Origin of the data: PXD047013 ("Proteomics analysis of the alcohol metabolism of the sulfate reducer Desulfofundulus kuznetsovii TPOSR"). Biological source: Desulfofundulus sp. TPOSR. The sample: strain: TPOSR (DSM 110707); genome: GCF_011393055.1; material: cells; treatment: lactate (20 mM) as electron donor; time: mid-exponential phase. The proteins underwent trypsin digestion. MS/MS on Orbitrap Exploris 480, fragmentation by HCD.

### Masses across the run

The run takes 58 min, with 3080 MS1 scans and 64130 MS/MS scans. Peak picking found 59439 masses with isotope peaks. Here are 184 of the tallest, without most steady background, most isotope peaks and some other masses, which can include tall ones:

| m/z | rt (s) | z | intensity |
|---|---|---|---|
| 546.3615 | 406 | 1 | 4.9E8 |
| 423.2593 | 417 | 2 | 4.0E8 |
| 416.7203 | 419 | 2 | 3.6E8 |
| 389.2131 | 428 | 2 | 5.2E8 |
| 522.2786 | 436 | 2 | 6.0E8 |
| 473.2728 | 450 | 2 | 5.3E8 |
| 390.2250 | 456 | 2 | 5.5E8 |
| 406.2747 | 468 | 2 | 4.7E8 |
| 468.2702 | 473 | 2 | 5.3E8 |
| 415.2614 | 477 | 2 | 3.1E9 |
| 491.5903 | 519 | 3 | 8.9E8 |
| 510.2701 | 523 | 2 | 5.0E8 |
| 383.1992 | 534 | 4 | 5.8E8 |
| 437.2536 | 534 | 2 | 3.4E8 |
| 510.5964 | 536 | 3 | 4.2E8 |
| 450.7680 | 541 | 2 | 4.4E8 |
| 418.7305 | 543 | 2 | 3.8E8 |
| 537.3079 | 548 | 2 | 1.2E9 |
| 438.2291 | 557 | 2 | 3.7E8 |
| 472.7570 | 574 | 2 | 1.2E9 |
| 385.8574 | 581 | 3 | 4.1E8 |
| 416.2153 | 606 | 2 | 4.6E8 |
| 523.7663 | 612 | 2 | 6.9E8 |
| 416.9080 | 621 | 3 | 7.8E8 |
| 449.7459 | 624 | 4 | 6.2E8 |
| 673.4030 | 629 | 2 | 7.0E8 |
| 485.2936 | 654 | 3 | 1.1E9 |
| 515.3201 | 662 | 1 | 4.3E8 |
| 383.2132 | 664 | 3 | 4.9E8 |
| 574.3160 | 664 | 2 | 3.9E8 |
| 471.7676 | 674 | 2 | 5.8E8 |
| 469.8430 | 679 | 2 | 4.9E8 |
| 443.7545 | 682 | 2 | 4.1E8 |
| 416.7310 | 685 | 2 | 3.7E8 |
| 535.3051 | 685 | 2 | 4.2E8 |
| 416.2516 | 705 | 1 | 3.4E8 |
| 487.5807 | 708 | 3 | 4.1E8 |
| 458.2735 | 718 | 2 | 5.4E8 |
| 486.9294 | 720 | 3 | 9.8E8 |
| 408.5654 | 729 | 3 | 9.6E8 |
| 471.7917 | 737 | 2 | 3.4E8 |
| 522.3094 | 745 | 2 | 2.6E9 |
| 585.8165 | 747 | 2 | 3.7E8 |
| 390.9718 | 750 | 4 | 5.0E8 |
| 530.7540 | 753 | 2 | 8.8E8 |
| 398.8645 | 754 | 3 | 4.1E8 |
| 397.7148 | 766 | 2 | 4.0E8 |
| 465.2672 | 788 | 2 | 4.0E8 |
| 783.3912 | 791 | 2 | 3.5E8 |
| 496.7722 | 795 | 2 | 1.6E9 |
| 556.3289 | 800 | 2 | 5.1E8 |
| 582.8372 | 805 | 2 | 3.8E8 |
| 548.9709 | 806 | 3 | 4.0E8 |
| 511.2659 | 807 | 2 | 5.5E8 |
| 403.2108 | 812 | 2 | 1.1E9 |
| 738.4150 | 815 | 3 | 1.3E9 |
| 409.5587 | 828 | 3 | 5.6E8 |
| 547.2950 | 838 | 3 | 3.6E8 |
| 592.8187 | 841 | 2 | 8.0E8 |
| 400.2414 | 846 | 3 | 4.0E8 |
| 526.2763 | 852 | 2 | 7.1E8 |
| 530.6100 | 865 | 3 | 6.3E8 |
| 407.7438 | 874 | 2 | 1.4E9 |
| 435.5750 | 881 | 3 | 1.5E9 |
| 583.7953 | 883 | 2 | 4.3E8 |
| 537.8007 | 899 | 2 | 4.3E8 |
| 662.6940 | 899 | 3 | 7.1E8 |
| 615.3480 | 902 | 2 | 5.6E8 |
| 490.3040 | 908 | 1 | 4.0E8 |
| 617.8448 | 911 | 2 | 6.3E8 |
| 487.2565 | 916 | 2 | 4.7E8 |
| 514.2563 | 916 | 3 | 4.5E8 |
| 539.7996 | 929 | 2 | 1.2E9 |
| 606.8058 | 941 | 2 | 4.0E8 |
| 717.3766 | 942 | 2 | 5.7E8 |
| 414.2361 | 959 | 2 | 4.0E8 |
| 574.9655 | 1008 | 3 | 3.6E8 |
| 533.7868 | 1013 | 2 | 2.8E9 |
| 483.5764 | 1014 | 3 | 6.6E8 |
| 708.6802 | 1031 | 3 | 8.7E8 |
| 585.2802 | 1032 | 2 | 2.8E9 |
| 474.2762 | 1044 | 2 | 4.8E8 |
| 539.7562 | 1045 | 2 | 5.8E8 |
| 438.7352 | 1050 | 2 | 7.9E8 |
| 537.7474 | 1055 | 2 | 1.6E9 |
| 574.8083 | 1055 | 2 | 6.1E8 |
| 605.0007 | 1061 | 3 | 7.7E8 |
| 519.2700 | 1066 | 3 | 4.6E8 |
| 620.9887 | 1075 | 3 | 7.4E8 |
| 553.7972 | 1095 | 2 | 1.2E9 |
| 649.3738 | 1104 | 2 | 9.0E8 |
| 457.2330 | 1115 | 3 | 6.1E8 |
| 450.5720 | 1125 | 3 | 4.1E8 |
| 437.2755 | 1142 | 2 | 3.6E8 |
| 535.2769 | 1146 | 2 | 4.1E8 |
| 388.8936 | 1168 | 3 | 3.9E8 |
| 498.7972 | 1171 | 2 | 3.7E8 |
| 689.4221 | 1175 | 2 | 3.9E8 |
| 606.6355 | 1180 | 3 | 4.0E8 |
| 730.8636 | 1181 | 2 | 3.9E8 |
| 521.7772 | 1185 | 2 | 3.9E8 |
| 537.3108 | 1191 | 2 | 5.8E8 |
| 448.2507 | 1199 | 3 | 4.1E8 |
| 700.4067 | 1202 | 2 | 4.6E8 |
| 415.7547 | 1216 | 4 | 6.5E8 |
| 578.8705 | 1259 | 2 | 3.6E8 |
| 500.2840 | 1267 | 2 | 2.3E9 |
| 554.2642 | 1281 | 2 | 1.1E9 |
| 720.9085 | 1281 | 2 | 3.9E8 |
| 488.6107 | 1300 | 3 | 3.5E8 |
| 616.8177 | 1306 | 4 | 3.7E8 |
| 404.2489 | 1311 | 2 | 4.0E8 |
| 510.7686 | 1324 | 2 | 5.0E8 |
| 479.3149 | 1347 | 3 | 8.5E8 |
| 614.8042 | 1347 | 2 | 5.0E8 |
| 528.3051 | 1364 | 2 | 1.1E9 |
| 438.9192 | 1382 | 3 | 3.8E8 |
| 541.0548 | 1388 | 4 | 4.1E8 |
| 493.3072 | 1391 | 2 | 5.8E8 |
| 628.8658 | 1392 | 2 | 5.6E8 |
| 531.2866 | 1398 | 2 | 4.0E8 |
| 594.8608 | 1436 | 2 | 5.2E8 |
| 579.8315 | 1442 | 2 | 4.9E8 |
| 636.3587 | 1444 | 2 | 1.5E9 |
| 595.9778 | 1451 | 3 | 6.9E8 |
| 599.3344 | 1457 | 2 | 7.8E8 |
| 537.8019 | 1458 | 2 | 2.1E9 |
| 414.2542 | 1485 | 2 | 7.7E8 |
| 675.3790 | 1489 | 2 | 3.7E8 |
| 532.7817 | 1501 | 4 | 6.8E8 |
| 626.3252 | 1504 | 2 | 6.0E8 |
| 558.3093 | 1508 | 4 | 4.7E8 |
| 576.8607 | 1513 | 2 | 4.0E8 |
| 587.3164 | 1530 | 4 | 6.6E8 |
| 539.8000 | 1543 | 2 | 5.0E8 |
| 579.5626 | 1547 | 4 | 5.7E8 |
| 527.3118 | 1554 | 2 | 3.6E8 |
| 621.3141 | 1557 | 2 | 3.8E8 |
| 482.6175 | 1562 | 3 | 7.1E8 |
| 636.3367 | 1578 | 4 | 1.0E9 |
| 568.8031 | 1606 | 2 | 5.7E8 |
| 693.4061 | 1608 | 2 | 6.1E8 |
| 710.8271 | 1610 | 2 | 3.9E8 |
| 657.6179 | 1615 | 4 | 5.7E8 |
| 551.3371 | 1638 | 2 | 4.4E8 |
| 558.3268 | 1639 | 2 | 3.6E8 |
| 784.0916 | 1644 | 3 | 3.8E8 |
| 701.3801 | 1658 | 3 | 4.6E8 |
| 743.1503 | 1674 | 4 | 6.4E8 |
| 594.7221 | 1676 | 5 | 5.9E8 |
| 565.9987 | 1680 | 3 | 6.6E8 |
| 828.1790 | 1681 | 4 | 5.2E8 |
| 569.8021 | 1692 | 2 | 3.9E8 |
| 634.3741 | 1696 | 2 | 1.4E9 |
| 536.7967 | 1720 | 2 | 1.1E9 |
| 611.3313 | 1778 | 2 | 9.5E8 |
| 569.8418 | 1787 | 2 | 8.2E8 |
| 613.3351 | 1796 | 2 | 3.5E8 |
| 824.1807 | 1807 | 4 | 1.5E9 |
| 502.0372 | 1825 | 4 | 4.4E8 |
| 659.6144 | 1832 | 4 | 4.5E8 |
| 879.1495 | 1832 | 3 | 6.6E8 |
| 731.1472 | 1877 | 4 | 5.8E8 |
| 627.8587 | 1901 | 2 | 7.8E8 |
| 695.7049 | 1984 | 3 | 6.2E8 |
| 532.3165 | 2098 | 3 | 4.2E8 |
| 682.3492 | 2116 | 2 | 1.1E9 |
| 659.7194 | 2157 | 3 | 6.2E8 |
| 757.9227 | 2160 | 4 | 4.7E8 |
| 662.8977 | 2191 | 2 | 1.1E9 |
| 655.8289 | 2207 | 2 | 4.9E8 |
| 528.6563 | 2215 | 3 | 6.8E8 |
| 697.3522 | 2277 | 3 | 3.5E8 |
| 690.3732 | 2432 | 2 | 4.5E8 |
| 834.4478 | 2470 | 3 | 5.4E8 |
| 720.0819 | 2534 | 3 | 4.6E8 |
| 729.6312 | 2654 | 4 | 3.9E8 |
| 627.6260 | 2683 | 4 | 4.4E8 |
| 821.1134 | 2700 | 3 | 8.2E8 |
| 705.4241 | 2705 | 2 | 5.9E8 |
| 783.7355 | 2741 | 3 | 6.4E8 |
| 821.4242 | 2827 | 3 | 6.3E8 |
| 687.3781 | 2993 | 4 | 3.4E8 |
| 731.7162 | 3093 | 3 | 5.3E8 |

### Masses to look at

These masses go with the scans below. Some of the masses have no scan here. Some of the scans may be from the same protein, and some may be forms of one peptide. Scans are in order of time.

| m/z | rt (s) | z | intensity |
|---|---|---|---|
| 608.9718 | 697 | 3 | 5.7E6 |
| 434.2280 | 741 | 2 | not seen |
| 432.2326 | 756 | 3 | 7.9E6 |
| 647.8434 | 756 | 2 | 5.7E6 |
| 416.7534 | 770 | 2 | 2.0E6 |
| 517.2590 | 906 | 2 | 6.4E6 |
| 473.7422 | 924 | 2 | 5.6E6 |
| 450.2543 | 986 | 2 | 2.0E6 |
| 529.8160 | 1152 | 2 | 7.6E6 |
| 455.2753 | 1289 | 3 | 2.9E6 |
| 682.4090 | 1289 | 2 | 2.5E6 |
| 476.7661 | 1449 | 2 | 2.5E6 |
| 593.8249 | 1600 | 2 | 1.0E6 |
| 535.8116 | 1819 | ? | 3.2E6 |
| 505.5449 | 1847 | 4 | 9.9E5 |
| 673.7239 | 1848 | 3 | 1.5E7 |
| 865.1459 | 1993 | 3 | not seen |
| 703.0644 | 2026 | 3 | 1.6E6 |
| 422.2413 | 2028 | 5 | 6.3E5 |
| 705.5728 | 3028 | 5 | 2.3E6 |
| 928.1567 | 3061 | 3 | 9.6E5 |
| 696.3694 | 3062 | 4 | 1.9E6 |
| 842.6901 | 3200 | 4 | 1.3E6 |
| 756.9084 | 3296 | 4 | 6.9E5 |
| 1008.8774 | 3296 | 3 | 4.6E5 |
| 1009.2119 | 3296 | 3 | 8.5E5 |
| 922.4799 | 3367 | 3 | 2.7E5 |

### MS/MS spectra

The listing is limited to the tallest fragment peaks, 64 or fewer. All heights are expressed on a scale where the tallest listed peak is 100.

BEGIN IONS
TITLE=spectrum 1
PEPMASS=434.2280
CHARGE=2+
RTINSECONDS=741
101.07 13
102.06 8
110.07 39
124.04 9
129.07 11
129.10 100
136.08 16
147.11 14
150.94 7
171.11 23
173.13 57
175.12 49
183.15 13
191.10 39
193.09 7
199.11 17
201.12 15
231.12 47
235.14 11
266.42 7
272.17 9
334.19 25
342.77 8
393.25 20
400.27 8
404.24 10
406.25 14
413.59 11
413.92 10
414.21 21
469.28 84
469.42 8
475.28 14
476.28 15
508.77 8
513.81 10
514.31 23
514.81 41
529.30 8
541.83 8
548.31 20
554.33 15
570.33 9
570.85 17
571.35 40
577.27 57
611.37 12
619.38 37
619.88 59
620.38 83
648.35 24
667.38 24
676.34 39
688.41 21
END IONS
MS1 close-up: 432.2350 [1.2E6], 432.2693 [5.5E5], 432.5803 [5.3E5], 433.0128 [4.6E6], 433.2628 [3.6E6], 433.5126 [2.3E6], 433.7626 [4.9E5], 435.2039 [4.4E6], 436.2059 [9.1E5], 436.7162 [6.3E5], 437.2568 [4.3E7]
Shortlist: no peptide assigned

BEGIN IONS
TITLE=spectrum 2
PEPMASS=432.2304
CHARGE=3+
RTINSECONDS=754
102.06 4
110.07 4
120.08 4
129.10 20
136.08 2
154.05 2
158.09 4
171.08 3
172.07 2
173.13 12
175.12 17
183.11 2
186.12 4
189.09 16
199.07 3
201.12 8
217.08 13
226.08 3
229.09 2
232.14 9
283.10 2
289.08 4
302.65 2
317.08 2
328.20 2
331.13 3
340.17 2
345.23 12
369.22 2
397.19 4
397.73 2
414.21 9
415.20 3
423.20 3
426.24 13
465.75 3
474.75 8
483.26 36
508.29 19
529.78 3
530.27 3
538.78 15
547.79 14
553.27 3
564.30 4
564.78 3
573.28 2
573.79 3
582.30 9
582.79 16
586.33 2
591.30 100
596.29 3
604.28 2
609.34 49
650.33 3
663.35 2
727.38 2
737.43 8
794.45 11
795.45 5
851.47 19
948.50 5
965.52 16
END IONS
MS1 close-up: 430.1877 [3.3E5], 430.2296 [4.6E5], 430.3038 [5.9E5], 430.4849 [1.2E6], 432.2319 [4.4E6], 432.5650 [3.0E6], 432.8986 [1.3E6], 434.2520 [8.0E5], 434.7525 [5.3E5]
Shortlist:
- ISENGGKTYLGR (confidence 99%)
Assignments: imm E (102.06) | imm Y (136.08) | y1-17 (158.09) | internal-NG (172.07) | a2 (173.13) | y1 (175.12) | b2-18 (183.11) | internal-GK (186.12) | internal-SE-28 (189.09) | internal-SE-18 (199.07) | b2 (201.12) | internal-SE (217.08) | internal-NGG (229.09) | y2 (232.14) | y3-17 (328.20) | internal-SEN (331.13) | y3 (345.23) | y6^2 (369.22) | y7^2 (397.73) | y8^2 (426.24) | y9-17^2 (474.75) | y9^2 (483.26) | y4 (508.29) | y10-18^2 (538.78) | y10^2 (547.79) | y11-18^2 (582.30) | y11-17^2 (582.79) | y11^2 (591.30) | y5 (609.34) | y6 (737.43) | y7 (794.45) | y8 (851.47) | y9-17 (948.50) | y9 (965.52)

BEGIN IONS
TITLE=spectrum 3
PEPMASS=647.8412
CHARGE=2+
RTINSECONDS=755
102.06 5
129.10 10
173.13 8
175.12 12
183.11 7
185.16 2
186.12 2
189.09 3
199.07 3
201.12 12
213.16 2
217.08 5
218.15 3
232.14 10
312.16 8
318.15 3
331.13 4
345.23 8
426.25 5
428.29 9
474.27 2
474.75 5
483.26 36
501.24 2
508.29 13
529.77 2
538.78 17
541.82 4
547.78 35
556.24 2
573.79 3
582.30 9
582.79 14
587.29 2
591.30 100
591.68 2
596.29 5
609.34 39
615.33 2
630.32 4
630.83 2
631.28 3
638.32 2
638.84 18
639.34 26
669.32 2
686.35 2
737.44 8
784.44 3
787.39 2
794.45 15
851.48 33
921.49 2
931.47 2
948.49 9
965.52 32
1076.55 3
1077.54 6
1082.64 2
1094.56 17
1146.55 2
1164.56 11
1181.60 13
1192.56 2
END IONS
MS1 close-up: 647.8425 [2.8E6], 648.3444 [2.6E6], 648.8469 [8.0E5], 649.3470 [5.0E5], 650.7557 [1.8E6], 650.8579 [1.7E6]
Same neutral mass as scan 2, in a different charge state and at about the same time. The peaks in common include that scan's y6, y7, y8, y8^2, y9, y9^2, y10^2 and y11^2.
Shortlist:
- ISENGGKTYLGR (confidence 99%)
Assignments: imm E (102.06) | a2 (173.13) | y1 (175.12) | b2-18 (183.11) | internal-GK (186.12) | internal-SE-28 (189.09) | internal-SE-18 (199.07) | b2 (201.12) | internal-SE (217.08) | y2 (232.14) | b3-18 (312.16) | internal-SEN (331.13) | y3 (345.23) | y8^2 (426.25) | y9-17^2 (474.75) | y9^2 (483.26) | y4 (508.29) | y10-18^2 (538.78) | y10^2 (547.78) | y11-18^2 (582.30) | y11-17^2 (582.79) | y11^2 (591.30) | y5 (609.34) | p-18^2 (638.84) | p-17^2 (639.34) | b7-17 (669.32) | b7 (686.35) | y6 (737.44) | b8 (787.39) | y7 (794.45) | y8 (851.48) | y9-17 (948.49) | y9 (965.52) | y10-18 (1076.55) | y10-17 (1077.54) | y10 (1094.56) | y11-17 (1164.56) | y11 (1181.60)

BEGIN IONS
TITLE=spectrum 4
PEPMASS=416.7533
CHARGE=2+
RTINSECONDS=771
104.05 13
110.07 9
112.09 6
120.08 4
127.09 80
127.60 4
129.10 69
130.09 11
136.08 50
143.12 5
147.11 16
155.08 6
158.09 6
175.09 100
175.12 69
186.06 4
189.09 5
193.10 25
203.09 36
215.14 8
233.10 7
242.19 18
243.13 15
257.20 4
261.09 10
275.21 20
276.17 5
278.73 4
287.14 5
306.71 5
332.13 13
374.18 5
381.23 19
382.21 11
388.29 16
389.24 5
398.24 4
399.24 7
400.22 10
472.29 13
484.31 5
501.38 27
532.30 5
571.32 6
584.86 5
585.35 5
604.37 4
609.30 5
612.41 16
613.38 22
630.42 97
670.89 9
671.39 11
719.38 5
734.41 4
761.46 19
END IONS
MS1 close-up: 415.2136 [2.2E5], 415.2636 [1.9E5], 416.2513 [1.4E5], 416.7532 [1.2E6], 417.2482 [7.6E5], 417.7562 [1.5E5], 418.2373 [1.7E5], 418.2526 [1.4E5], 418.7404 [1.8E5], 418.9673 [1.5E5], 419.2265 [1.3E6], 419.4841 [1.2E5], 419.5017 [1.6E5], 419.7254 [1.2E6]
Shortlist:
- AMEILKK (confidence 99%)
Assignments: imm M (104.05) | y1-18 (129.10) | y1-17 (130.09) | y1 (147.11) | a2 (175.09) | b2 (203.09) | internal-EI-28 (215.14) | internal-ME-28 (233.10) | internal-LK (242.19) | internal-EI (243.13) | y2-18 (257.20) | internal-ME (261.09) | y2 (275.21) | y5-18^2 (306.71) | b3 (332.13) | internal-MEI (374.18) | y6^2 (381.23) | y3 (388.29) | internal-EILK (484.31) | y4 (501.38) | y5-18 (612.41) | y5 (630.42) | y6 (761.46)

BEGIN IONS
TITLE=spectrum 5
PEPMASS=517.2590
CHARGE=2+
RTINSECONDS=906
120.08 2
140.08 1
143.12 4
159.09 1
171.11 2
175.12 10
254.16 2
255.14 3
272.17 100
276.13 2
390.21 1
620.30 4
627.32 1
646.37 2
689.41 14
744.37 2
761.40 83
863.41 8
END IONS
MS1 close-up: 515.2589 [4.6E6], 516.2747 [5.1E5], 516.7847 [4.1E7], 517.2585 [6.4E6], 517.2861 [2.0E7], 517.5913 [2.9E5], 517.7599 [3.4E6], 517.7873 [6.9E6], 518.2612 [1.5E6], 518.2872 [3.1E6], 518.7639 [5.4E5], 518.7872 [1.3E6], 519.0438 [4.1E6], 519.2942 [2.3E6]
Shortlist:
- AVGWTEQRS (confidence 90%)
Assignments: a2 (143.12) | imm W (159.09) | b2 (171.11) | y3 (390.21) | y5 (620.30) | y7 (863.41)

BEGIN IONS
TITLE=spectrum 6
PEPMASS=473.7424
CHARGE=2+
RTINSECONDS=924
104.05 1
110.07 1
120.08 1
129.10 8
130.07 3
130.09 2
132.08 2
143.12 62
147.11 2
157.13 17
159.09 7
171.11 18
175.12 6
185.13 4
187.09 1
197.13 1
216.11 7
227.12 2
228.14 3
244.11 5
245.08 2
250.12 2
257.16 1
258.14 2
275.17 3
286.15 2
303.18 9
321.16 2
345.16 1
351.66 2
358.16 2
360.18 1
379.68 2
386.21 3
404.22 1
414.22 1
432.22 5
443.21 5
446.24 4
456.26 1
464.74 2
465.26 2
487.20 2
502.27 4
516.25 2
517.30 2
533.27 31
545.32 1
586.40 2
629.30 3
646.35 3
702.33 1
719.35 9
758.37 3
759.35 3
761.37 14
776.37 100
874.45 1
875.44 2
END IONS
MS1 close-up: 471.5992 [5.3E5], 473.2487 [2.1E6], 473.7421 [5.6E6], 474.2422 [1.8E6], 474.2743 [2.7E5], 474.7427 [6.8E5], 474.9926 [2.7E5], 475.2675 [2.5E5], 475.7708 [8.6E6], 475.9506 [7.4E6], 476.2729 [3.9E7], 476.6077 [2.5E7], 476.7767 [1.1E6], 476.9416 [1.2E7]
Relative to scan 5, this peptide measures about 87.03 Da lighter. Shared peaks include scan 5's b2. Shifted by that mass: that scan's y3 to 303.18 (y2 here), y5 to 533.27 (y4 here), y7 to 776.37 (y6 here).
Shortlist:
- AVGWTEQR (confidence 99%)
Assignments: a2 (143.12) | imm W (159.09) | b2 (171.11) | y1 (175.12) | internal-GW-28 (216.11) | b3 (228.14) | internal-GW (244.11) | y2-17 (286.15) | y2 (303.18) | internal-GWT (345.16) | y5-17^2 (351.66) | y5^2 (360.18) | y6-18^2 (379.68) | b4 (414.22) | y3 (432.22) | y4-17 (516.25) | y4 (533.27) | y5-17 (702.33) | y5 (719.35) | y6-18 (758.37) | y6-17 (759.35) | y6 (776.37) | y7 (875.44)

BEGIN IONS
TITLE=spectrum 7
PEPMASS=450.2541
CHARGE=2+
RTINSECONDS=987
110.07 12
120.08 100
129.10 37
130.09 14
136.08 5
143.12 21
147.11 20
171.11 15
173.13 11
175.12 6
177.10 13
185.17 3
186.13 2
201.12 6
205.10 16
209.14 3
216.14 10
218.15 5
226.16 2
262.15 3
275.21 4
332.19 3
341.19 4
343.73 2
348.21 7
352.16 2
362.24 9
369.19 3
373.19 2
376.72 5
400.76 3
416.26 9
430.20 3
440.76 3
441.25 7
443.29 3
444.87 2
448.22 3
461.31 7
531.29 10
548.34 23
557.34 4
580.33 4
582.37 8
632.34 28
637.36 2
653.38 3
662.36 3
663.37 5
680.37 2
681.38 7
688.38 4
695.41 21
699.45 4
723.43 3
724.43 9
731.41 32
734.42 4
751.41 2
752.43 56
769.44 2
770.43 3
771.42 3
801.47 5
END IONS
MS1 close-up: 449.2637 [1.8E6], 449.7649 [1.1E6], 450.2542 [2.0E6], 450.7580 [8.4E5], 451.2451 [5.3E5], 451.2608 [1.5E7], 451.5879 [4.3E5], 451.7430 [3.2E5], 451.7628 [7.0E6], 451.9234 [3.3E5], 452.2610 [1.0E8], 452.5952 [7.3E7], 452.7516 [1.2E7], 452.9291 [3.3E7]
Shortlist:
- FGFSVSKK (confidence 99%)
Assignments: imm F (120.08) | y1-18 (129.10) | y1-17 (130.09) | y1 (147.11) | a2 (177.10) | b2 (205.10) | internal-SK (216.14) | y2 (275.21) | y6^2 (348.21) | b3 (352.16) | y3 (362.24) | y7^2 (376.72) | p-18^2 (441.25) | y4 (461.31) | y5 (548.34) | y6 (695.41) | y7-18 (734.42) | y7 (752.43)

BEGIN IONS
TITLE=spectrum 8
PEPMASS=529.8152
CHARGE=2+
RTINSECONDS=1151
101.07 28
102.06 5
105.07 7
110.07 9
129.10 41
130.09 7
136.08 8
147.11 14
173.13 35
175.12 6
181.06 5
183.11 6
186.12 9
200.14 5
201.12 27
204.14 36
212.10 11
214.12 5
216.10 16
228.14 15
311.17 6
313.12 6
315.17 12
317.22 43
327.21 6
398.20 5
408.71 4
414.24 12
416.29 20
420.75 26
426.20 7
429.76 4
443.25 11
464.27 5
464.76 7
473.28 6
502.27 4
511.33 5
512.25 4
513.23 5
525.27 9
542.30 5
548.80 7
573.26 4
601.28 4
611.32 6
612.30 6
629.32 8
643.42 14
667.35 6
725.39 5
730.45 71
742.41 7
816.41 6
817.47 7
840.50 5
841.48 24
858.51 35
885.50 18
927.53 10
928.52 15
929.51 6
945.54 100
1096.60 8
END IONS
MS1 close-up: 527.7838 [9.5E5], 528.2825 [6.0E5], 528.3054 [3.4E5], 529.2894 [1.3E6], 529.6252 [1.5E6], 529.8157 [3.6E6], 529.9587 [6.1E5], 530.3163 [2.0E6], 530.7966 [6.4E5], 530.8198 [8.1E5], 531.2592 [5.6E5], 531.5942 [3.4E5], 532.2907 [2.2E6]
Shortlist:
- ISQSNLVLGK (confidence 99%)
Assignments: imm Q (101.07) | y1-18 (129.10) | y1-17 (130.09) | y1 (147.11) | a2 (173.13) | b2-18 (183.11) | y2-18 (186.12) | internal-NL-28 (200.14) | b2 (201.12) | y2 (204.14) | internal-SQ (216.10) | internal-NL (228.14) | b3-18 (311.17) | internal-SNL (315.17) | y3 (317.22) | internal-NLV (327.21) | b4-18 (398.20) | internal-SNLV (414.24) | y4 (416.29) | y8-18^2 (420.75) | y8^2 (429.76) | y9-18^2 (464.27) | y9-17^2 (464.76) | y9^2 (473.28) | b5-18 (512.25) | b5-17 (513.23) | b7-17 (725.39) | y7 (730.45) | b7 (742.41) | y8-18 (840.50) | y8-17 (841.48) | y8 (858.51) | y9-18 (927.53) | y9-17 (928.52) | y9 (945.54)

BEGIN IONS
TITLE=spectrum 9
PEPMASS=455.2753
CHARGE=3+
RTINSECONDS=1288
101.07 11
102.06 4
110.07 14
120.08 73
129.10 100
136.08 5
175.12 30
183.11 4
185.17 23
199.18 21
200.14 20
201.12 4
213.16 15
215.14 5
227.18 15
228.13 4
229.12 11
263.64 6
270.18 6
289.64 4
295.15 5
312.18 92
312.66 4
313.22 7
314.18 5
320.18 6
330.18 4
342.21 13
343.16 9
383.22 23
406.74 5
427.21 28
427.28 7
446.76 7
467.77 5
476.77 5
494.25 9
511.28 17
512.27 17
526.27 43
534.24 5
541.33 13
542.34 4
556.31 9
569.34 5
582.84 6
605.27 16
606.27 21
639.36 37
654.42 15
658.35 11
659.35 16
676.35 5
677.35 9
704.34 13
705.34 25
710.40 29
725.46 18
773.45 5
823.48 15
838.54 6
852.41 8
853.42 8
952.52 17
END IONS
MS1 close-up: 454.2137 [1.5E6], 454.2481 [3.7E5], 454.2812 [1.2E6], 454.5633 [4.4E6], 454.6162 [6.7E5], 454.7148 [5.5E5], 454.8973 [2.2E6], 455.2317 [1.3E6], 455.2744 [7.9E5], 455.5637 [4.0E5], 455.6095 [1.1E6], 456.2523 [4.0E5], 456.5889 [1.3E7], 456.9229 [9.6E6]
Shortlist:
- AKIVELALVDHR (confidence 99%)
Assignments: imm E (102.06) | imm H (110.07) | y1 (175.12) | b2-17 (183.11) | internal-IV-28 (185.17) | b2 (200.14) | internal-VE-28 (201.12) | internal-IV (213.16) | internal-VE (229.12) | y4^2 (263.64) | y2-17 (295.15) | y2 (312.18) | b3 (313.22) | y5^2 (320.18) | internal-IVE (342.21) | y3 (427.21) | y8^2 (476.77) | y4 (526.27) | b5 (541.33) | y10^2 (582.84) | y5 (639.36) | b6 (654.42) | y6 (710.40) | b7 (725.46) | y7 (823.48) | b8 (838.54) | y8 (952.52)

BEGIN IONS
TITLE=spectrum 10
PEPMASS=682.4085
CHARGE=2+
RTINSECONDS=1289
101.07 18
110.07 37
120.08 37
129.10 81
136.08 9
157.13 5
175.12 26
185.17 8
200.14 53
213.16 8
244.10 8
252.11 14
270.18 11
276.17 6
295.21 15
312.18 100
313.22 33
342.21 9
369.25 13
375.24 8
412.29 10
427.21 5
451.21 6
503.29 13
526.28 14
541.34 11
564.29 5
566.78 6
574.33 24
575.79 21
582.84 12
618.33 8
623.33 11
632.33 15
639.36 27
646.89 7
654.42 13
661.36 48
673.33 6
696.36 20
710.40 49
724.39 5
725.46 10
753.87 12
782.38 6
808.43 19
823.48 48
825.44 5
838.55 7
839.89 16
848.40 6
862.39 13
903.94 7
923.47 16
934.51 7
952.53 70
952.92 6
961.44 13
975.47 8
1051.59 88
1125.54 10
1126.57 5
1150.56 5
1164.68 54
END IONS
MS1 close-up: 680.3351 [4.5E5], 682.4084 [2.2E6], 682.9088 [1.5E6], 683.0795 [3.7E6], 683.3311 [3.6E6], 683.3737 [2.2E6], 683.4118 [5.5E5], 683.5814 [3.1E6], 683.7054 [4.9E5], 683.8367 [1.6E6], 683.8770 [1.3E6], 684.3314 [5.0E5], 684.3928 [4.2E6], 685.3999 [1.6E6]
The same neutral mass as scan 9, in a different charge state and at about the same time. Shared peaks include scan 9's y2, y3, y4, y5, y6, y7, y8 and y10^2.
Shortlist:
- AKIVELALVDHR (confidence 99%)
Assignments: imm H (110.07) | y1 (175.12) | internal-IV-28 (185.17) | b2 (200.14) | internal-IV (213.16) | b3-18 (295.21) | y2 (312.18) | b3 (313.22) | internal-IVE (342.21) | b4 (412.29) | y3 (427.21) | y4 (526.28) | b5 (541.34) | y10-17^2 (574.33) | y10^2 (582.84) | y5 (639.36) | y11^2 (646.89) | b6 (654.42) | y6 (710.40) | b7 (725.46) | y7 (823.48) | b8 (838.55) | y8-18 (934.51) | y8 (952.53) | y9 (1051.59) | y10 (1164.68)

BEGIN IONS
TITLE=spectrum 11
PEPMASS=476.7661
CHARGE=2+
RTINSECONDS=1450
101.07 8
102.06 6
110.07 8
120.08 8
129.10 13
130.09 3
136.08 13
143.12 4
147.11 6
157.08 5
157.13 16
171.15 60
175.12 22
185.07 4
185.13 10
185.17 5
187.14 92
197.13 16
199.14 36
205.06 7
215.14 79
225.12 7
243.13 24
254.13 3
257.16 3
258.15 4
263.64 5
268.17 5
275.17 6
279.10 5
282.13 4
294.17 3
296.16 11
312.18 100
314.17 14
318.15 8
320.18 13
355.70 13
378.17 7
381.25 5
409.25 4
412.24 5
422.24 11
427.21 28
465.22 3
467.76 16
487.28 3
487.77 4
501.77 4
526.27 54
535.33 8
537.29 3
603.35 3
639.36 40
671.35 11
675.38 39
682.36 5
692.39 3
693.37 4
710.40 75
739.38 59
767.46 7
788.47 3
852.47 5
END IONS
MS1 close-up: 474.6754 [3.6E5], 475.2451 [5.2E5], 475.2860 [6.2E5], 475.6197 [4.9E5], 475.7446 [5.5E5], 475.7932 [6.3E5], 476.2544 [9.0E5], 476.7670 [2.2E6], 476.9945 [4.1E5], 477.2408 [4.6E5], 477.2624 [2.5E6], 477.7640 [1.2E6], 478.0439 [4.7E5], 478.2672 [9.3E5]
Against scan 10, this peptide measures about 411.28 Da lighter. The peaks in common include scan 10's y1, y2, y3, y4, y5 and y6. Moved by the same mass: scan 10's b6 to 243.13 (b2 here), b7 to 314.17 (b3 here).
Shortlist:
- ELALVDHR (confidence 99%)
Assignments: a1 (102.06) | imm H (110.07) | internal-LA-28 (157.13) | y1 (175.12) | internal-LA (185.13) | a2 (215.14) | b2-18 (225.12) | b2 (243.13) | y4^2 (263.64) | y2-18 (294.17) | b3-18 (296.16) | y2 (312.18) | b3 (314.17) | y5^2 (320.18) | y6^2 (355.70) | b4-18 (409.25) | y7^2 (412.24) | y3 (427.21) | p-18^2 (467.76) | y4 (526.27) | y5 (639.36) | y6-18 (692.39) | y6-17 (693.37) | y6 (710.40)

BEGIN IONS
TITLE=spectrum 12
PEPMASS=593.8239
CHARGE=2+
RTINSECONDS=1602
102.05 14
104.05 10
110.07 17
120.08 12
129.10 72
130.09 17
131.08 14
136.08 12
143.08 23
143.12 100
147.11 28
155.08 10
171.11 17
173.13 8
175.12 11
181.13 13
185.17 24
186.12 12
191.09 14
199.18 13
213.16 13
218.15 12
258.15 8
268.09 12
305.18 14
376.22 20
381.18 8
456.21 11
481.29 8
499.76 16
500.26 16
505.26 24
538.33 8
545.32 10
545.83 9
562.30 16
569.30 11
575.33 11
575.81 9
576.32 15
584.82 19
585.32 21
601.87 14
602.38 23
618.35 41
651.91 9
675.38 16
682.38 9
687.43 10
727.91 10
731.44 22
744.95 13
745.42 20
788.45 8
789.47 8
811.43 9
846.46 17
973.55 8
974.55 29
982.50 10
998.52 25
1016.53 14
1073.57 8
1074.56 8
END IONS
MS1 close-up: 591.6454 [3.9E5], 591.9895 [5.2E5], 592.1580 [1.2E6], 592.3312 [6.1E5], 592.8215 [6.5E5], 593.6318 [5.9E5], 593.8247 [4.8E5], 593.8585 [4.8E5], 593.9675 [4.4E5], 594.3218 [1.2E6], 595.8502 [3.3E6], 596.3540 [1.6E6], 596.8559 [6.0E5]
Shortlist:
- GIST(-18.01)DILEASAK (confidence 80%)
- GIS(-18.01)TDILEASAK (confidence 10%)
The fragments leave the site open.
Assignments under the best match: imm E (102.05) | y1-18 (129.10) | y1-17 (130.09) | a2 (143.12) | y1 (147.11) | b2 (171.11) | y2 (218.15) | b3 (258.15) | y3 (305.18) | y4 (376.22) | b5 (456.21) | y10-18^2 (499.76) | y10-17^2 (500.26) | y5 (505.26) | b6 (569.30) | p-18^2 (584.82) | p-18^2 13C (585.32) | y6 (618.35) | b7 (682.38) | y7 (731.44) | b8 (811.43) | y8 (846.46) | y10-18 (998.52) | y10 (1016.53)

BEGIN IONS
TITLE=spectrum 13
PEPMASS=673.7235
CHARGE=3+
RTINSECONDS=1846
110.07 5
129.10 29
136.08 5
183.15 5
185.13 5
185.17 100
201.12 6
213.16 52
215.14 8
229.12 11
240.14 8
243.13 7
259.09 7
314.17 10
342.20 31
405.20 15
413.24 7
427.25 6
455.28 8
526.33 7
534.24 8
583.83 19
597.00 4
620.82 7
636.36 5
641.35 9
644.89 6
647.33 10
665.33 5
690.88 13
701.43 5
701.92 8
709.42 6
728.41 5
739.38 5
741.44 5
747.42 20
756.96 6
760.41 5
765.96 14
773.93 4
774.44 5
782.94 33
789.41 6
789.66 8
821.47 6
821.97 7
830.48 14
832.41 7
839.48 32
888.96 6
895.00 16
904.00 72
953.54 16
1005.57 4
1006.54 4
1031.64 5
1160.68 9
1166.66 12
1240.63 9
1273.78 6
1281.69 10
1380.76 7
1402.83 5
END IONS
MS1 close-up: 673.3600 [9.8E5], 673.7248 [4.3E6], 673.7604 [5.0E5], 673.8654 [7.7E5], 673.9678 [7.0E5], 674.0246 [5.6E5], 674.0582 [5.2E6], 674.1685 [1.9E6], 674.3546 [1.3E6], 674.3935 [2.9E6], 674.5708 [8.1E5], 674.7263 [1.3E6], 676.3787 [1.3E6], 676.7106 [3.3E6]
Shortlist:
- IVELALVDHRIILEKEE (confidence 99%)
Assignments: imm H (110.07) | internal-LA (185.13) | a2 (185.17) | internal-VE-28 (201.12) | b2 (213.16) | internal-EL-28 (215.14) | internal-VE (229.12) | internal-EL (243.13) | y2-18 (259.09) | internal-ELA (314.17) | b3 (342.20) | y3 (405.20) | internal-VELA (413.24) | b5 (526.33) | y4 (534.24) | y9^2 (583.83) | y10^2 (641.35) | y5 (647.33) | y11^2 (690.88) | y12^2 (747.42) | y6 (760.41) | y13-18^2 (773.93) | y13-17^2 (774.44) | y13^2 (782.94) | y14-18^2 (830.48) | y14^2 (839.48) | y15-18^2 (895.00) | y15^2 (904.00) | y16^2 (953.54) | y9 (1166.66) | y10 (1281.69) | y11 (1380.76)

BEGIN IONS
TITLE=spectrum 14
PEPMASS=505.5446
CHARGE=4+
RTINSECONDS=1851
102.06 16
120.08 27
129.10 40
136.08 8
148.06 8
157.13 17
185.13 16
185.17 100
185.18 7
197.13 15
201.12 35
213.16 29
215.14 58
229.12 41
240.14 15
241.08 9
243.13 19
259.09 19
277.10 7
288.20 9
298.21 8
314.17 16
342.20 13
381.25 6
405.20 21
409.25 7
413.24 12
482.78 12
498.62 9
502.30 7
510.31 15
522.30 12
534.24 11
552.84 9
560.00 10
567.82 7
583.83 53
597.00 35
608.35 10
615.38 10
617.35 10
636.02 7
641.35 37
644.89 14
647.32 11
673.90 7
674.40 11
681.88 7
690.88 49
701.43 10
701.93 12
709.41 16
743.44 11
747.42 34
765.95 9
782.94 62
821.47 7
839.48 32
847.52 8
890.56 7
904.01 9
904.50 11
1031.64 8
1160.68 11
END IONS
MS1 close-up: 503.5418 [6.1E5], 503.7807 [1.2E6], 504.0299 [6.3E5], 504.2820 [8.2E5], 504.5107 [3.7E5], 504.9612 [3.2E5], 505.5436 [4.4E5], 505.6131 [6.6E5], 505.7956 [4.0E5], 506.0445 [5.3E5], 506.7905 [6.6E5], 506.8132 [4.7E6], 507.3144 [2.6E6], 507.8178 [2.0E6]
The same neutral mass as scan 13, in a different charge state and at about the same time. Shared peaks include that scan's y5, y9^2, y10^2, y11^2, y12^2, y13^2, y14^2 and y15^2.
Shortlist:
- IVELALVDHRIILEKEE (confidence 99%)
Assignments: imm E (102.06) | y1 (148.06) | internal-LA-28 (157.13) | internal-LA (185.13) | a2 (185.17) | internal-VE-28 (201.12) | b2 (213.16) | internal-EL-28 (215.14) | internal-VE (229.12) | internal-EL (243.13) | y2-18 (259.09) | y2 (277.10) | internal-LAL (298.21) | internal-ELA (314.17) | b3 (342.20) | y3 (405.20) | internal-VELA (413.24) | y12^3 (498.62) | y13^3 (522.30) | y4 (534.24) | y14^3 (560.00) | y9^2 (583.83) | y16^3 (636.02) | y10^2 (641.35) | y5 (647.32) | y11-18^2 (681.88) | y11^2 (690.88) | y12^2 (747.42) | y13^2 (782.94) | y14^2 (839.48) | y15^2 (904.01) | y15^2 13C (904.50)

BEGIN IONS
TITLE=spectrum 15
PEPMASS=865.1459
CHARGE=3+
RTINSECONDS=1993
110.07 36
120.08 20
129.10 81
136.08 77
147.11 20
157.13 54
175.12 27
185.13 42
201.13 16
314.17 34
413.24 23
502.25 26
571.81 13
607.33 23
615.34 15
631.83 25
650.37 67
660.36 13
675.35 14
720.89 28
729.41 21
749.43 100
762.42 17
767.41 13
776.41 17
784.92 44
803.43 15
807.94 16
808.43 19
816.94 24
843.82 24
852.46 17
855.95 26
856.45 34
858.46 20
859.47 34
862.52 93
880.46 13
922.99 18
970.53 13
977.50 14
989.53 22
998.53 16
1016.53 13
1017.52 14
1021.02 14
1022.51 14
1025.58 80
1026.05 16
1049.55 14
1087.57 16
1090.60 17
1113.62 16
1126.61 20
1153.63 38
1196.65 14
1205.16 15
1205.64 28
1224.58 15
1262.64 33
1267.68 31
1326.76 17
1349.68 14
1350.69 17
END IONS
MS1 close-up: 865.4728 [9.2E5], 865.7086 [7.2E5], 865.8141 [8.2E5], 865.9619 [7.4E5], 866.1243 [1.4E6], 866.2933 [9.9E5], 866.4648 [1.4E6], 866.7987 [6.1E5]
Shortlist:
- ALTEKARAEGVSLNQYIVYQLAR (confidence 99%)
Assignments: imm Y (136.08) | a2 (157.13) | y1 (175.12) | b2 (185.13) | internal-SL (201.13) | b12^2 (607.33) | y5 (650.37) | b14^2 (720.89) | y6 (749.43) | b15-17^2 (776.41) | b15^2 (784.92) | y14-18^2 (803.43) | p-17^3 (859.47) | y7 (862.52) | b17^2 (922.99) | b9 (970.53) | y8 (1025.58) | y18^2 (1026.05) | b11 (1126.61) | y9 (1153.63) | b12-17 (1196.65) | y21^2 (1205.16) | y10 (1267.68) | b13 (1326.76)

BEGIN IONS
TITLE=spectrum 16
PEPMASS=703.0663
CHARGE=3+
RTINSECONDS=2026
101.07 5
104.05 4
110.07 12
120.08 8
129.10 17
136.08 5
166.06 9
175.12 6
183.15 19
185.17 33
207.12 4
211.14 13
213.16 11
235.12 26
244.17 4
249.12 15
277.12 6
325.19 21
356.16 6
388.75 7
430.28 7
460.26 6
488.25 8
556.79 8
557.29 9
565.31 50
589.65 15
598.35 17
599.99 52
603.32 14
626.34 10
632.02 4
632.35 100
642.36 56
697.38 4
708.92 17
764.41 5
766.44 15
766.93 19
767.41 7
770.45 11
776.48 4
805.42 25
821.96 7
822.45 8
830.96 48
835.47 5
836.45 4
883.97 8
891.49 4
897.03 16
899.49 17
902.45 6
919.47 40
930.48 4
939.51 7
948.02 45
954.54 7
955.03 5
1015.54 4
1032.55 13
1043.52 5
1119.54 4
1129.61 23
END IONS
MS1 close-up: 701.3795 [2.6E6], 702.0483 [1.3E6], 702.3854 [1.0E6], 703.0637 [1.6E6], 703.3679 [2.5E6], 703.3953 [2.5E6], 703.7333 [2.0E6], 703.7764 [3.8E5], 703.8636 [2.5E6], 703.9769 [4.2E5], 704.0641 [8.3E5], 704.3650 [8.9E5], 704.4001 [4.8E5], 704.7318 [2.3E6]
Shortlist:
- VIPHEDGILLEDIFGRRK (confidence 90%)
Assignments: imm H (110.07) | imm F (120.08) | y1-18 (129.10) | a2 (185.17) | b2 (213.16) | y6^2 (388.75) | y15^3 (599.99) | y16^3 (632.35) | p-17^3 (697.38) | y12^2 (708.92) | y13^2 (766.44) | y14-18^2 (821.96) | y14-18^2 13C (822.45) | y14^2 (830.96) | y15^2 (899.49) | y16-17^2 (939.51) | y16^2 (948.02)

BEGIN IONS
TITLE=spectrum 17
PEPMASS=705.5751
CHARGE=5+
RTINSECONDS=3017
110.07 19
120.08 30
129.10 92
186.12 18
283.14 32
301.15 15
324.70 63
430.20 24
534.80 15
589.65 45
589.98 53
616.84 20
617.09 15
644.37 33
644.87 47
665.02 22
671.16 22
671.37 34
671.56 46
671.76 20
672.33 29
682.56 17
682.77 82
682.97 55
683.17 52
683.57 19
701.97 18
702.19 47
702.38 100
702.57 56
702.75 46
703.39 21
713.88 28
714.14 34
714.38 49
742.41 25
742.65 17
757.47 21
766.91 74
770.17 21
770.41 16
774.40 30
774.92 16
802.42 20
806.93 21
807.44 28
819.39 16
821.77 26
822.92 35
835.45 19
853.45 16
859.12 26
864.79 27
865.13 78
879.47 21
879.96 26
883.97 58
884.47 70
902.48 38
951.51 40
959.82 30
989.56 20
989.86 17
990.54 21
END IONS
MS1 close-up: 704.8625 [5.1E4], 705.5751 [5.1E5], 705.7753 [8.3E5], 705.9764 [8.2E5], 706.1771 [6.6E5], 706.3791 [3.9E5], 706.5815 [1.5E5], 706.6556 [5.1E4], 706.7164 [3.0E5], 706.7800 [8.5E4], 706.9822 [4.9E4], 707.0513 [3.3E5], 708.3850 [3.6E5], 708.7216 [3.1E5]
Shortlist:
- DGKEELFLENVDRVIPHEDGILLEDIFGRR (confidence 90%)
Assignments: imm H (110.07) | imm F (120.08) | b3-18 (283.14) | b3 (301.15) | y5^2 (324.70) | b4 (430.20) | y15^3 (589.65) | y15^3 13C (589.98) | y11^2 (644.87) | y28^5 (671.16) | y28^5 13C (671.37) | b6 (672.33) | p-18^5 (701.97) | y12^2 (702.38) | y13^2 (766.91) | b7 (819.39) | y21^3 (821.77) | b14^2 (822.92) | y22^3 (864.79) | y22^3 13C (865.13) | b15^2 (879.47) | y15^2 (883.97) | y15^2 13C (884.47) | y23^3 (902.48) | y24^3 (951.51)

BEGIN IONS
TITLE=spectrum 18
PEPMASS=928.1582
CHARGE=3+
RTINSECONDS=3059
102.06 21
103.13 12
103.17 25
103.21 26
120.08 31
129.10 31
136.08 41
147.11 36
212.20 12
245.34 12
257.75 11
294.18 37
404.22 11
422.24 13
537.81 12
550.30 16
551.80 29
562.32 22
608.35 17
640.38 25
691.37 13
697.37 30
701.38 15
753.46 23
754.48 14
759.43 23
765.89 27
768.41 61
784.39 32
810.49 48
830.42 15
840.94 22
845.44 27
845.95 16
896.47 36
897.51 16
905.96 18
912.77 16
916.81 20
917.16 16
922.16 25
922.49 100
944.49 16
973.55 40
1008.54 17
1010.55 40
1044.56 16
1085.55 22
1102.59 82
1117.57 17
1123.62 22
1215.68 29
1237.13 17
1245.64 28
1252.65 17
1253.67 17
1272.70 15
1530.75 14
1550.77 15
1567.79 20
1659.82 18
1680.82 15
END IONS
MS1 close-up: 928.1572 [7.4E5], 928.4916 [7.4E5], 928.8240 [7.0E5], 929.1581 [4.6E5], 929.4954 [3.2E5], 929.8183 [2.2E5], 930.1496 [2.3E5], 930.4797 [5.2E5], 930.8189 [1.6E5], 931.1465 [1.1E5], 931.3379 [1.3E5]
Shortlist:
- QRLLELGYELGEEELNKAFQQFK (confidence 99%)
Assignments: imm E (102.06) | imm F (120.08) | y1-18 (129.10) | imm Y (136.08) | y1 (147.11) | y2 (294.18) | y3 (422.24) | y4 (550.30) | b9^2 (551.80) | y9^2 (562.32) | b10^2 (608.35) | b5 (640.38) | y11^2 (691.37) | y5 (697.37) | b12^2 (701.38) | b6 (753.46) | b13^2 (765.89) | y6 (768.41) | y13^2 (784.39) | b7 (810.49) | b14^2 (830.42) | y14^2 (840.94) | p-18^3 (922.16) | p-17^3 (922.49) | b8 (973.55) | y8 (1010.55) | b9-17 (1085.55) | b9 (1102.59) | y9 (1123.62) | b10 (1215.68) | y10 (1252.65) | b11 (1272.70) | b13 (1530.75) | y13-17 (1550.77) | y13 (1567.79) | b14 (1659.82)

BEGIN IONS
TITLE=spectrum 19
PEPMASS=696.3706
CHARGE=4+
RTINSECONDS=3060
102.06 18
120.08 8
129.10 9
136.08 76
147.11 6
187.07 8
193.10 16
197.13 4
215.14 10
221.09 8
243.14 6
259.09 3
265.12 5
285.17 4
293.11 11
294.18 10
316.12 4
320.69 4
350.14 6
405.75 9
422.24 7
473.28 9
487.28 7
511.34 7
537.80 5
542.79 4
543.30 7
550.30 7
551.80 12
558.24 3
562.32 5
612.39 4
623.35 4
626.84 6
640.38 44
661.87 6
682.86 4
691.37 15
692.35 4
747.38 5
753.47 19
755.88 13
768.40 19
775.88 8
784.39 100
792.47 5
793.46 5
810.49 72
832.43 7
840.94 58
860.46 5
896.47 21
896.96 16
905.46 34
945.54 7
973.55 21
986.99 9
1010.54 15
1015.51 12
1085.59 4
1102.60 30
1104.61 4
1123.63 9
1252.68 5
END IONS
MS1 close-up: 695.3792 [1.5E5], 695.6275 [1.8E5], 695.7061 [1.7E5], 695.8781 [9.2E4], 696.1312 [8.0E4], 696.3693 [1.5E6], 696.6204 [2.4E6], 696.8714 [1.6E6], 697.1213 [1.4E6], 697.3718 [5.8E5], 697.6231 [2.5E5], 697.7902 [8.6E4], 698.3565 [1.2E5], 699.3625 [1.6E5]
Same neutral mass as scan 18, in a different charge state and at about the same time. Recurring here: scan 18's y4, y6, y8, y9, y9^2, y11^2, y13^2 and y14^2.
Shortlist:
- QRLLELGYELGEEELNKAFQQFK (confidence 99%)
Assignments: imm E (102.06) | imm F (120.08) | y1-18 (129.10) | imm Y (136.08) | y1 (147.11) | internal-GE (187.07) | internal-GY-28 (193.10) | internal-LE-28 (215.14) | internal-GY (221.09) | internal-LE (243.14) | internal-EE (259.09) | internal-YE-28 (265.12) | b2 (285.17) | internal-YE (293.11) | y2 (294.18) | internal-GEE (316.12) | b5^2 (320.69) | internal-GYE (350.14) | b7^2 (405.75) | y3 (422.24) | b8^2 (487.28) | b4 (511.34) | b9-18^2 (542.79) | y4 (550.30) | b9^2 (551.80) | y9^2 (562.32) | a5 (612.39) | b5-17 (623.35) | y10^2 (626.84) | b5 (640.38) | y11-17^2 (682.86) | y11^2 (691.37) | b6 (753.47) | y12^2 (755.88) | y6 (768.40) | y13-17^2 (775.88) | y13^2 (784.39) | b7-18 (792.47) | b7-17 (793.46) | b7 (810.49) | y14-17^2 (832.43) | y14^2 (840.94) | y15-17^2 (896.96) | y15^2 (905.46) | b8 (973.55) | y16^2 (986.99) | y8 (1010.54) | y17^2 (1015.51) | b9 (1102.60) | y9 (1123.63) | y10 (1252.68)

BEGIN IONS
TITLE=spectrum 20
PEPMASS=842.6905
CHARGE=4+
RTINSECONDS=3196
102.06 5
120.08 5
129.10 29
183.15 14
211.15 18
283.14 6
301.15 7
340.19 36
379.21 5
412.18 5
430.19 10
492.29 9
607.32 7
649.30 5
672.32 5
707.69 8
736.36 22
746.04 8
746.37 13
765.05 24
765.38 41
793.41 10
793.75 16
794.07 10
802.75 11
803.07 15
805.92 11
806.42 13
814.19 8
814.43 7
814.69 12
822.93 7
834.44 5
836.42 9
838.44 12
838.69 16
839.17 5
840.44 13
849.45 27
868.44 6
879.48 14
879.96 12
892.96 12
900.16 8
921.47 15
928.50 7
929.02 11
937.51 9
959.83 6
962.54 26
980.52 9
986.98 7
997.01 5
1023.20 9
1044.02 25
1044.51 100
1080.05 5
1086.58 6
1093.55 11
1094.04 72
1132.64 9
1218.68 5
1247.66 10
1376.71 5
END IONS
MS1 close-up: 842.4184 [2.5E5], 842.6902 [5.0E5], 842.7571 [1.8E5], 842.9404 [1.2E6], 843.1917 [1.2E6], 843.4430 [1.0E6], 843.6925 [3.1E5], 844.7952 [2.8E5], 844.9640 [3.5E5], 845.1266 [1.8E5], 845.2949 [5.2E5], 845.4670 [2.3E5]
Relative to scan 17, this peptide measures about 156.11 Da lighter. The peaks in common include scan 17's b3, b4, b6 and b14^2. Shifted by that mass, divided by the ion's charge: that scan's y15^2 to 805.92 (y14^2 here).
Shortlist:
- DGKEELFLENVDRVIPHEDGILLEDIFGR (confidence 99%)
Assignments: imm E (102.06) | imm F (120.08) | internal-IP-28 (183.15) | internal-IP (211.15) | b3-18 (283.14) | b3 (301.15) | y3 (379.21) | b4-18 (412.18) | b4 (430.19) | y4 (492.29) | y5 (607.32) | internal-PHEDGI (649.30) | b6 (672.32) | b18^3 (707.69) | y6 (736.36) | b19^3 (746.04) | b19^3 13C (746.37) | b20^3 (765.05) | b20^3 13C (765.38) | b21^3 (802.75) | y14^2 (805.92) | y14^2 13C (806.42) | b14^2 (822.93) | p-17^4 (838.44) | p-17^4 13C (838.69) | b22^3 (840.44) | y7 (849.45) | y8 (962.54) | y26^3 (1023.20) | b9-17 (1044.51) | y10 (1132.64) | y11 (1247.66) | y12 (1376.71)

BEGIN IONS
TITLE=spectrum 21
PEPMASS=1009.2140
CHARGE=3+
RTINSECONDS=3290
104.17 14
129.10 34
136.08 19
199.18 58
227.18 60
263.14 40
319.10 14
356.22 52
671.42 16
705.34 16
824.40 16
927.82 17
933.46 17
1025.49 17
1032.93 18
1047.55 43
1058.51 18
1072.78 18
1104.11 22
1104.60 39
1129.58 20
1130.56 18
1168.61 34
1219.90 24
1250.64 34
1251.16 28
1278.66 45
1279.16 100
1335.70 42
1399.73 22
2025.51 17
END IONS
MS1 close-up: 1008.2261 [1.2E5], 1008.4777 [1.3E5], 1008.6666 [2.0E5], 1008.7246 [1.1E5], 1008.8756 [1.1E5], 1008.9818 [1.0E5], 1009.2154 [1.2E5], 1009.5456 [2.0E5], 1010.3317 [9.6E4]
Shortlist:
- LLELGYELGEEELNKAFQQFKVLADK via the M+1 peak (confidence 60%)
- other (confidence 40%)
Assignments: y1-18 (129.10) | imm Y (136.08) | a2 (199.18) | b2 (227.18) | b3 (356.22) | y18^2 (1047.55) | y19^2 (1104.11) | y19^2 13C (1104.60) | y20^2 (1168.61) | y22^2 (1278.66) | y22^2 13C (1279.16) | y24^2 (1399.73)

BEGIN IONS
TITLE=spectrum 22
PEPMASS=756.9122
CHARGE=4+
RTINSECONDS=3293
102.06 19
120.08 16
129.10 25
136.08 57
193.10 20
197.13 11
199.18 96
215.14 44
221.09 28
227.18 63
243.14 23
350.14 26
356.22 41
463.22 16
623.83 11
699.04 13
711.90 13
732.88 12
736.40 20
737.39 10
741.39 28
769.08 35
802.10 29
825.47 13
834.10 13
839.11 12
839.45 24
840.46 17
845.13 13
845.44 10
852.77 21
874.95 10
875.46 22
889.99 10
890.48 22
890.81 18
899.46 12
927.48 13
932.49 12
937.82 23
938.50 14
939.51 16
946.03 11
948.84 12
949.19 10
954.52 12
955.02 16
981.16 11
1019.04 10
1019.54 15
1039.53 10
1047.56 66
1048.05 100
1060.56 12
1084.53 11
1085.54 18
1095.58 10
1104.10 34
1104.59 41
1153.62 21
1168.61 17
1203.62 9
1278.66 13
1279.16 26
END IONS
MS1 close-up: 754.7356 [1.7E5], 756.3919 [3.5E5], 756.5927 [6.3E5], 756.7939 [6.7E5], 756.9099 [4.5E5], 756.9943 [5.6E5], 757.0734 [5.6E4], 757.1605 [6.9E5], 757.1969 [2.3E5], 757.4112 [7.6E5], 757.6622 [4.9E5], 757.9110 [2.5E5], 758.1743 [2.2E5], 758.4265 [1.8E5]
Shortlist:
- LLELGYELGEEELNKAFQQFKVLADK (confidence 90%)
Assignments: imm E (102.06) | imm F (120.08) | y1-18 (129.10) | imm Y (136.08) | a2 (199.18) | b2 (227.18) | internal-GYE (350.14) | b3 (356.22) | internal-ELGY (463.22) | y12^2 (711.90) | y19^3 (736.40) | y14^2 (825.47) | y22^3 (852.77) | y15^2 (889.99) | y23^3 (890.48) | y16^2 (954.52) | y16^2 13C (955.02) | y17^2 (1019.04) | y17^2 13C (1019.54) | y18^2 (1047.56) | y19-17^2 (1095.58) | y19^2 (1104.10) | y20^2 (1168.61) | y22^2 (1278.66) | y22^2 13C (1279.16)

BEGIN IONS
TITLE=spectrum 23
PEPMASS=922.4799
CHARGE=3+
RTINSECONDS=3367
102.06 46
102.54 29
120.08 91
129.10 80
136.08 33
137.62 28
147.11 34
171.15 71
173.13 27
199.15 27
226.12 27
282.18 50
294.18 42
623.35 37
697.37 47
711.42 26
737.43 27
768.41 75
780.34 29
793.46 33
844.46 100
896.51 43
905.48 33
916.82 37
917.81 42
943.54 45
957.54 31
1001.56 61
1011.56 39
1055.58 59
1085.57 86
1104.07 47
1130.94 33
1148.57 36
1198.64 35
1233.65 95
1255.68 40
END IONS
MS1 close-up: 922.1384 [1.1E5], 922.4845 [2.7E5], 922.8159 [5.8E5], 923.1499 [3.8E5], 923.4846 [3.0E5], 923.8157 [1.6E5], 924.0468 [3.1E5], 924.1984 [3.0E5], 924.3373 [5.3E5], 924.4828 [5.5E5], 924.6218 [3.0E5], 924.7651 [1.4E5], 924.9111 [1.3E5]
Compared with scan 18, this peptide measures about 17.03 Da lighter. Shared peaks include that scan's y1, y2, y5 and y6. Moved by the same mass: that scan's b5 to 623.35, b7 to 793.46, b9 to 1085.57, b11 to 1255.68.
Shortlist:
- (-17.03)-QRLLELGYELGEEELNKAFQQFK (confidence 90%)
Assignments: imm E (102.06) | imm F (120.08) | y1-18 (129.10) | imm Y (136.08) | y1 (147.11) | y2 (294.18) | b5 (623.35) | y5 (697.37) | y6 (768.41) | b7 (793.46) | y7 (896.51) | b9 (1085.57) | b11 (1255.68)

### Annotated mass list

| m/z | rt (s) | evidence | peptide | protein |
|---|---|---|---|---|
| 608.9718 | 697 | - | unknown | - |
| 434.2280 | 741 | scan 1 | unknown | - |
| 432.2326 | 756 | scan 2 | ISENGGKTYLGR | leuA |
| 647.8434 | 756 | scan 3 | ISENGGKTYLGR | leuA |
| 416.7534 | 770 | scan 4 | AMEILKK | rnpA |
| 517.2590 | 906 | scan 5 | AVGWTEQRS | Antitoxin HicB (A0A1M6H3H6) |
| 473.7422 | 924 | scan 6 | AVGWTEQR | Antitoxin HicB (A0A1M6H3H6) |
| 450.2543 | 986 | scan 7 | FGFSVSKK | rnpA |
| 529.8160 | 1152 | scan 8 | ISQSNLVLGK | leuA |
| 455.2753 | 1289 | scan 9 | AKIVELALVDHR | Predicted RNA-binding protein (A0A1M6C2Q7) |
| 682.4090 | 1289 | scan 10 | AKIVELALVDHR | Predicted RNA-binding protein (A0A1M6C2Q7) |
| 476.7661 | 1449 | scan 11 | ELALVDHR | Predicted RNA-binding protein (A0A1M6C2Q7) |
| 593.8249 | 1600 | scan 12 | GIST(-18.01)DILEASAK (site uncertain) | leuA |
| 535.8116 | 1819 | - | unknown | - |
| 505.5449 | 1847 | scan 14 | IVELALVDHRIILEKEE | Predicted RNA-binding protein (A0A1M6C2Q7) |
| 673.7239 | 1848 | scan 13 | IVELALVDHRIILEKEE | Predicted RNA-binding protein (A0A1M6C2Q7) |
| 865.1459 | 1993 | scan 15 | ALTEKARAEGVSLNQYIVYQLAR | Antitoxin HicB (A0A1M6H3H6) |
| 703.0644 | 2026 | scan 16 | VIPHEDGILLEDIFGRRK | Predicted RNA-binding protein (A0A1M6C2Q7) |
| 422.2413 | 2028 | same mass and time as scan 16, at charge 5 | VIPHEDGILLEDIFGRRK | Predicted RNA-binding protein (A0A1M6C2Q7) |
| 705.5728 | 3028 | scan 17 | DGKEELFLENVDRVIPHEDGILLEDIFGRR | Predicted RNA-binding protein (A0A1M6C2Q7) |
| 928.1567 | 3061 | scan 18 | QRLLELGYELGEEELNKAFQQFK | leuA |
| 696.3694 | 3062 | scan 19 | QRLLELGYELGEEELNKAFQQFK | leuA |
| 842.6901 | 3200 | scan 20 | DGKEELFLENVDRVIPHEDGILLEDIFGR | Predicted RNA-binding protein (A0A1M6C2Q7) |
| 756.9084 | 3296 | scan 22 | LLELGYELGEEELNKAFQQFKVLADK | leuA |
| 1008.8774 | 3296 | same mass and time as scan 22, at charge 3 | LLELGYELGEEELNKAFQQFKVLADK | leuA |
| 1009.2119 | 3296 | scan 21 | LLELGYELGEEELNKAFQQFKVLADK via the M+1 peak (uncertain) | leuA, if the peptide is right |
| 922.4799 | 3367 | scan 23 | (-17.03)-QRLLELGYELGEEELNKAFQQFK | leuA |

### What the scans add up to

- Scans 2, 3, 8, 12, 18, 19, 22 and 23: 5 peptides of 2-isopropylmalate synthase (leuA, A0A1M6E579, Desulfofundulus thermosubterraneus). These scans cover residues 321-330, 339-366 and 467-490 of its 514 residues. Scan 21 may belong here too.
- Scans 4 and 7: 2 peptides of Ribonuclease P protein component (rnpA, A0A1M6D1P8, Desulfofundulus thermosubterraneus). These scans cover residues 2-8 and 41-48 of its 114 residues.
- Scans 5, 6 and 15: 3 peptides of Antitoxin HicB (SAMN02745219_01912, A0A1M6H3H6, Desulfofundulus thermosubterraneus). These scans cover residues 90-121 of its 121 residues.
- Scans 9, 10, 11, 13, 14, 16, 17 and 20: 6 peptides of Predicted RNA-binding protein (SAMN02745219_00572, A0A1M6C2Q7, Desulfofundulus thermosubterraneus). These scans cover residues 11-41 and 45-63 of its 63 residues.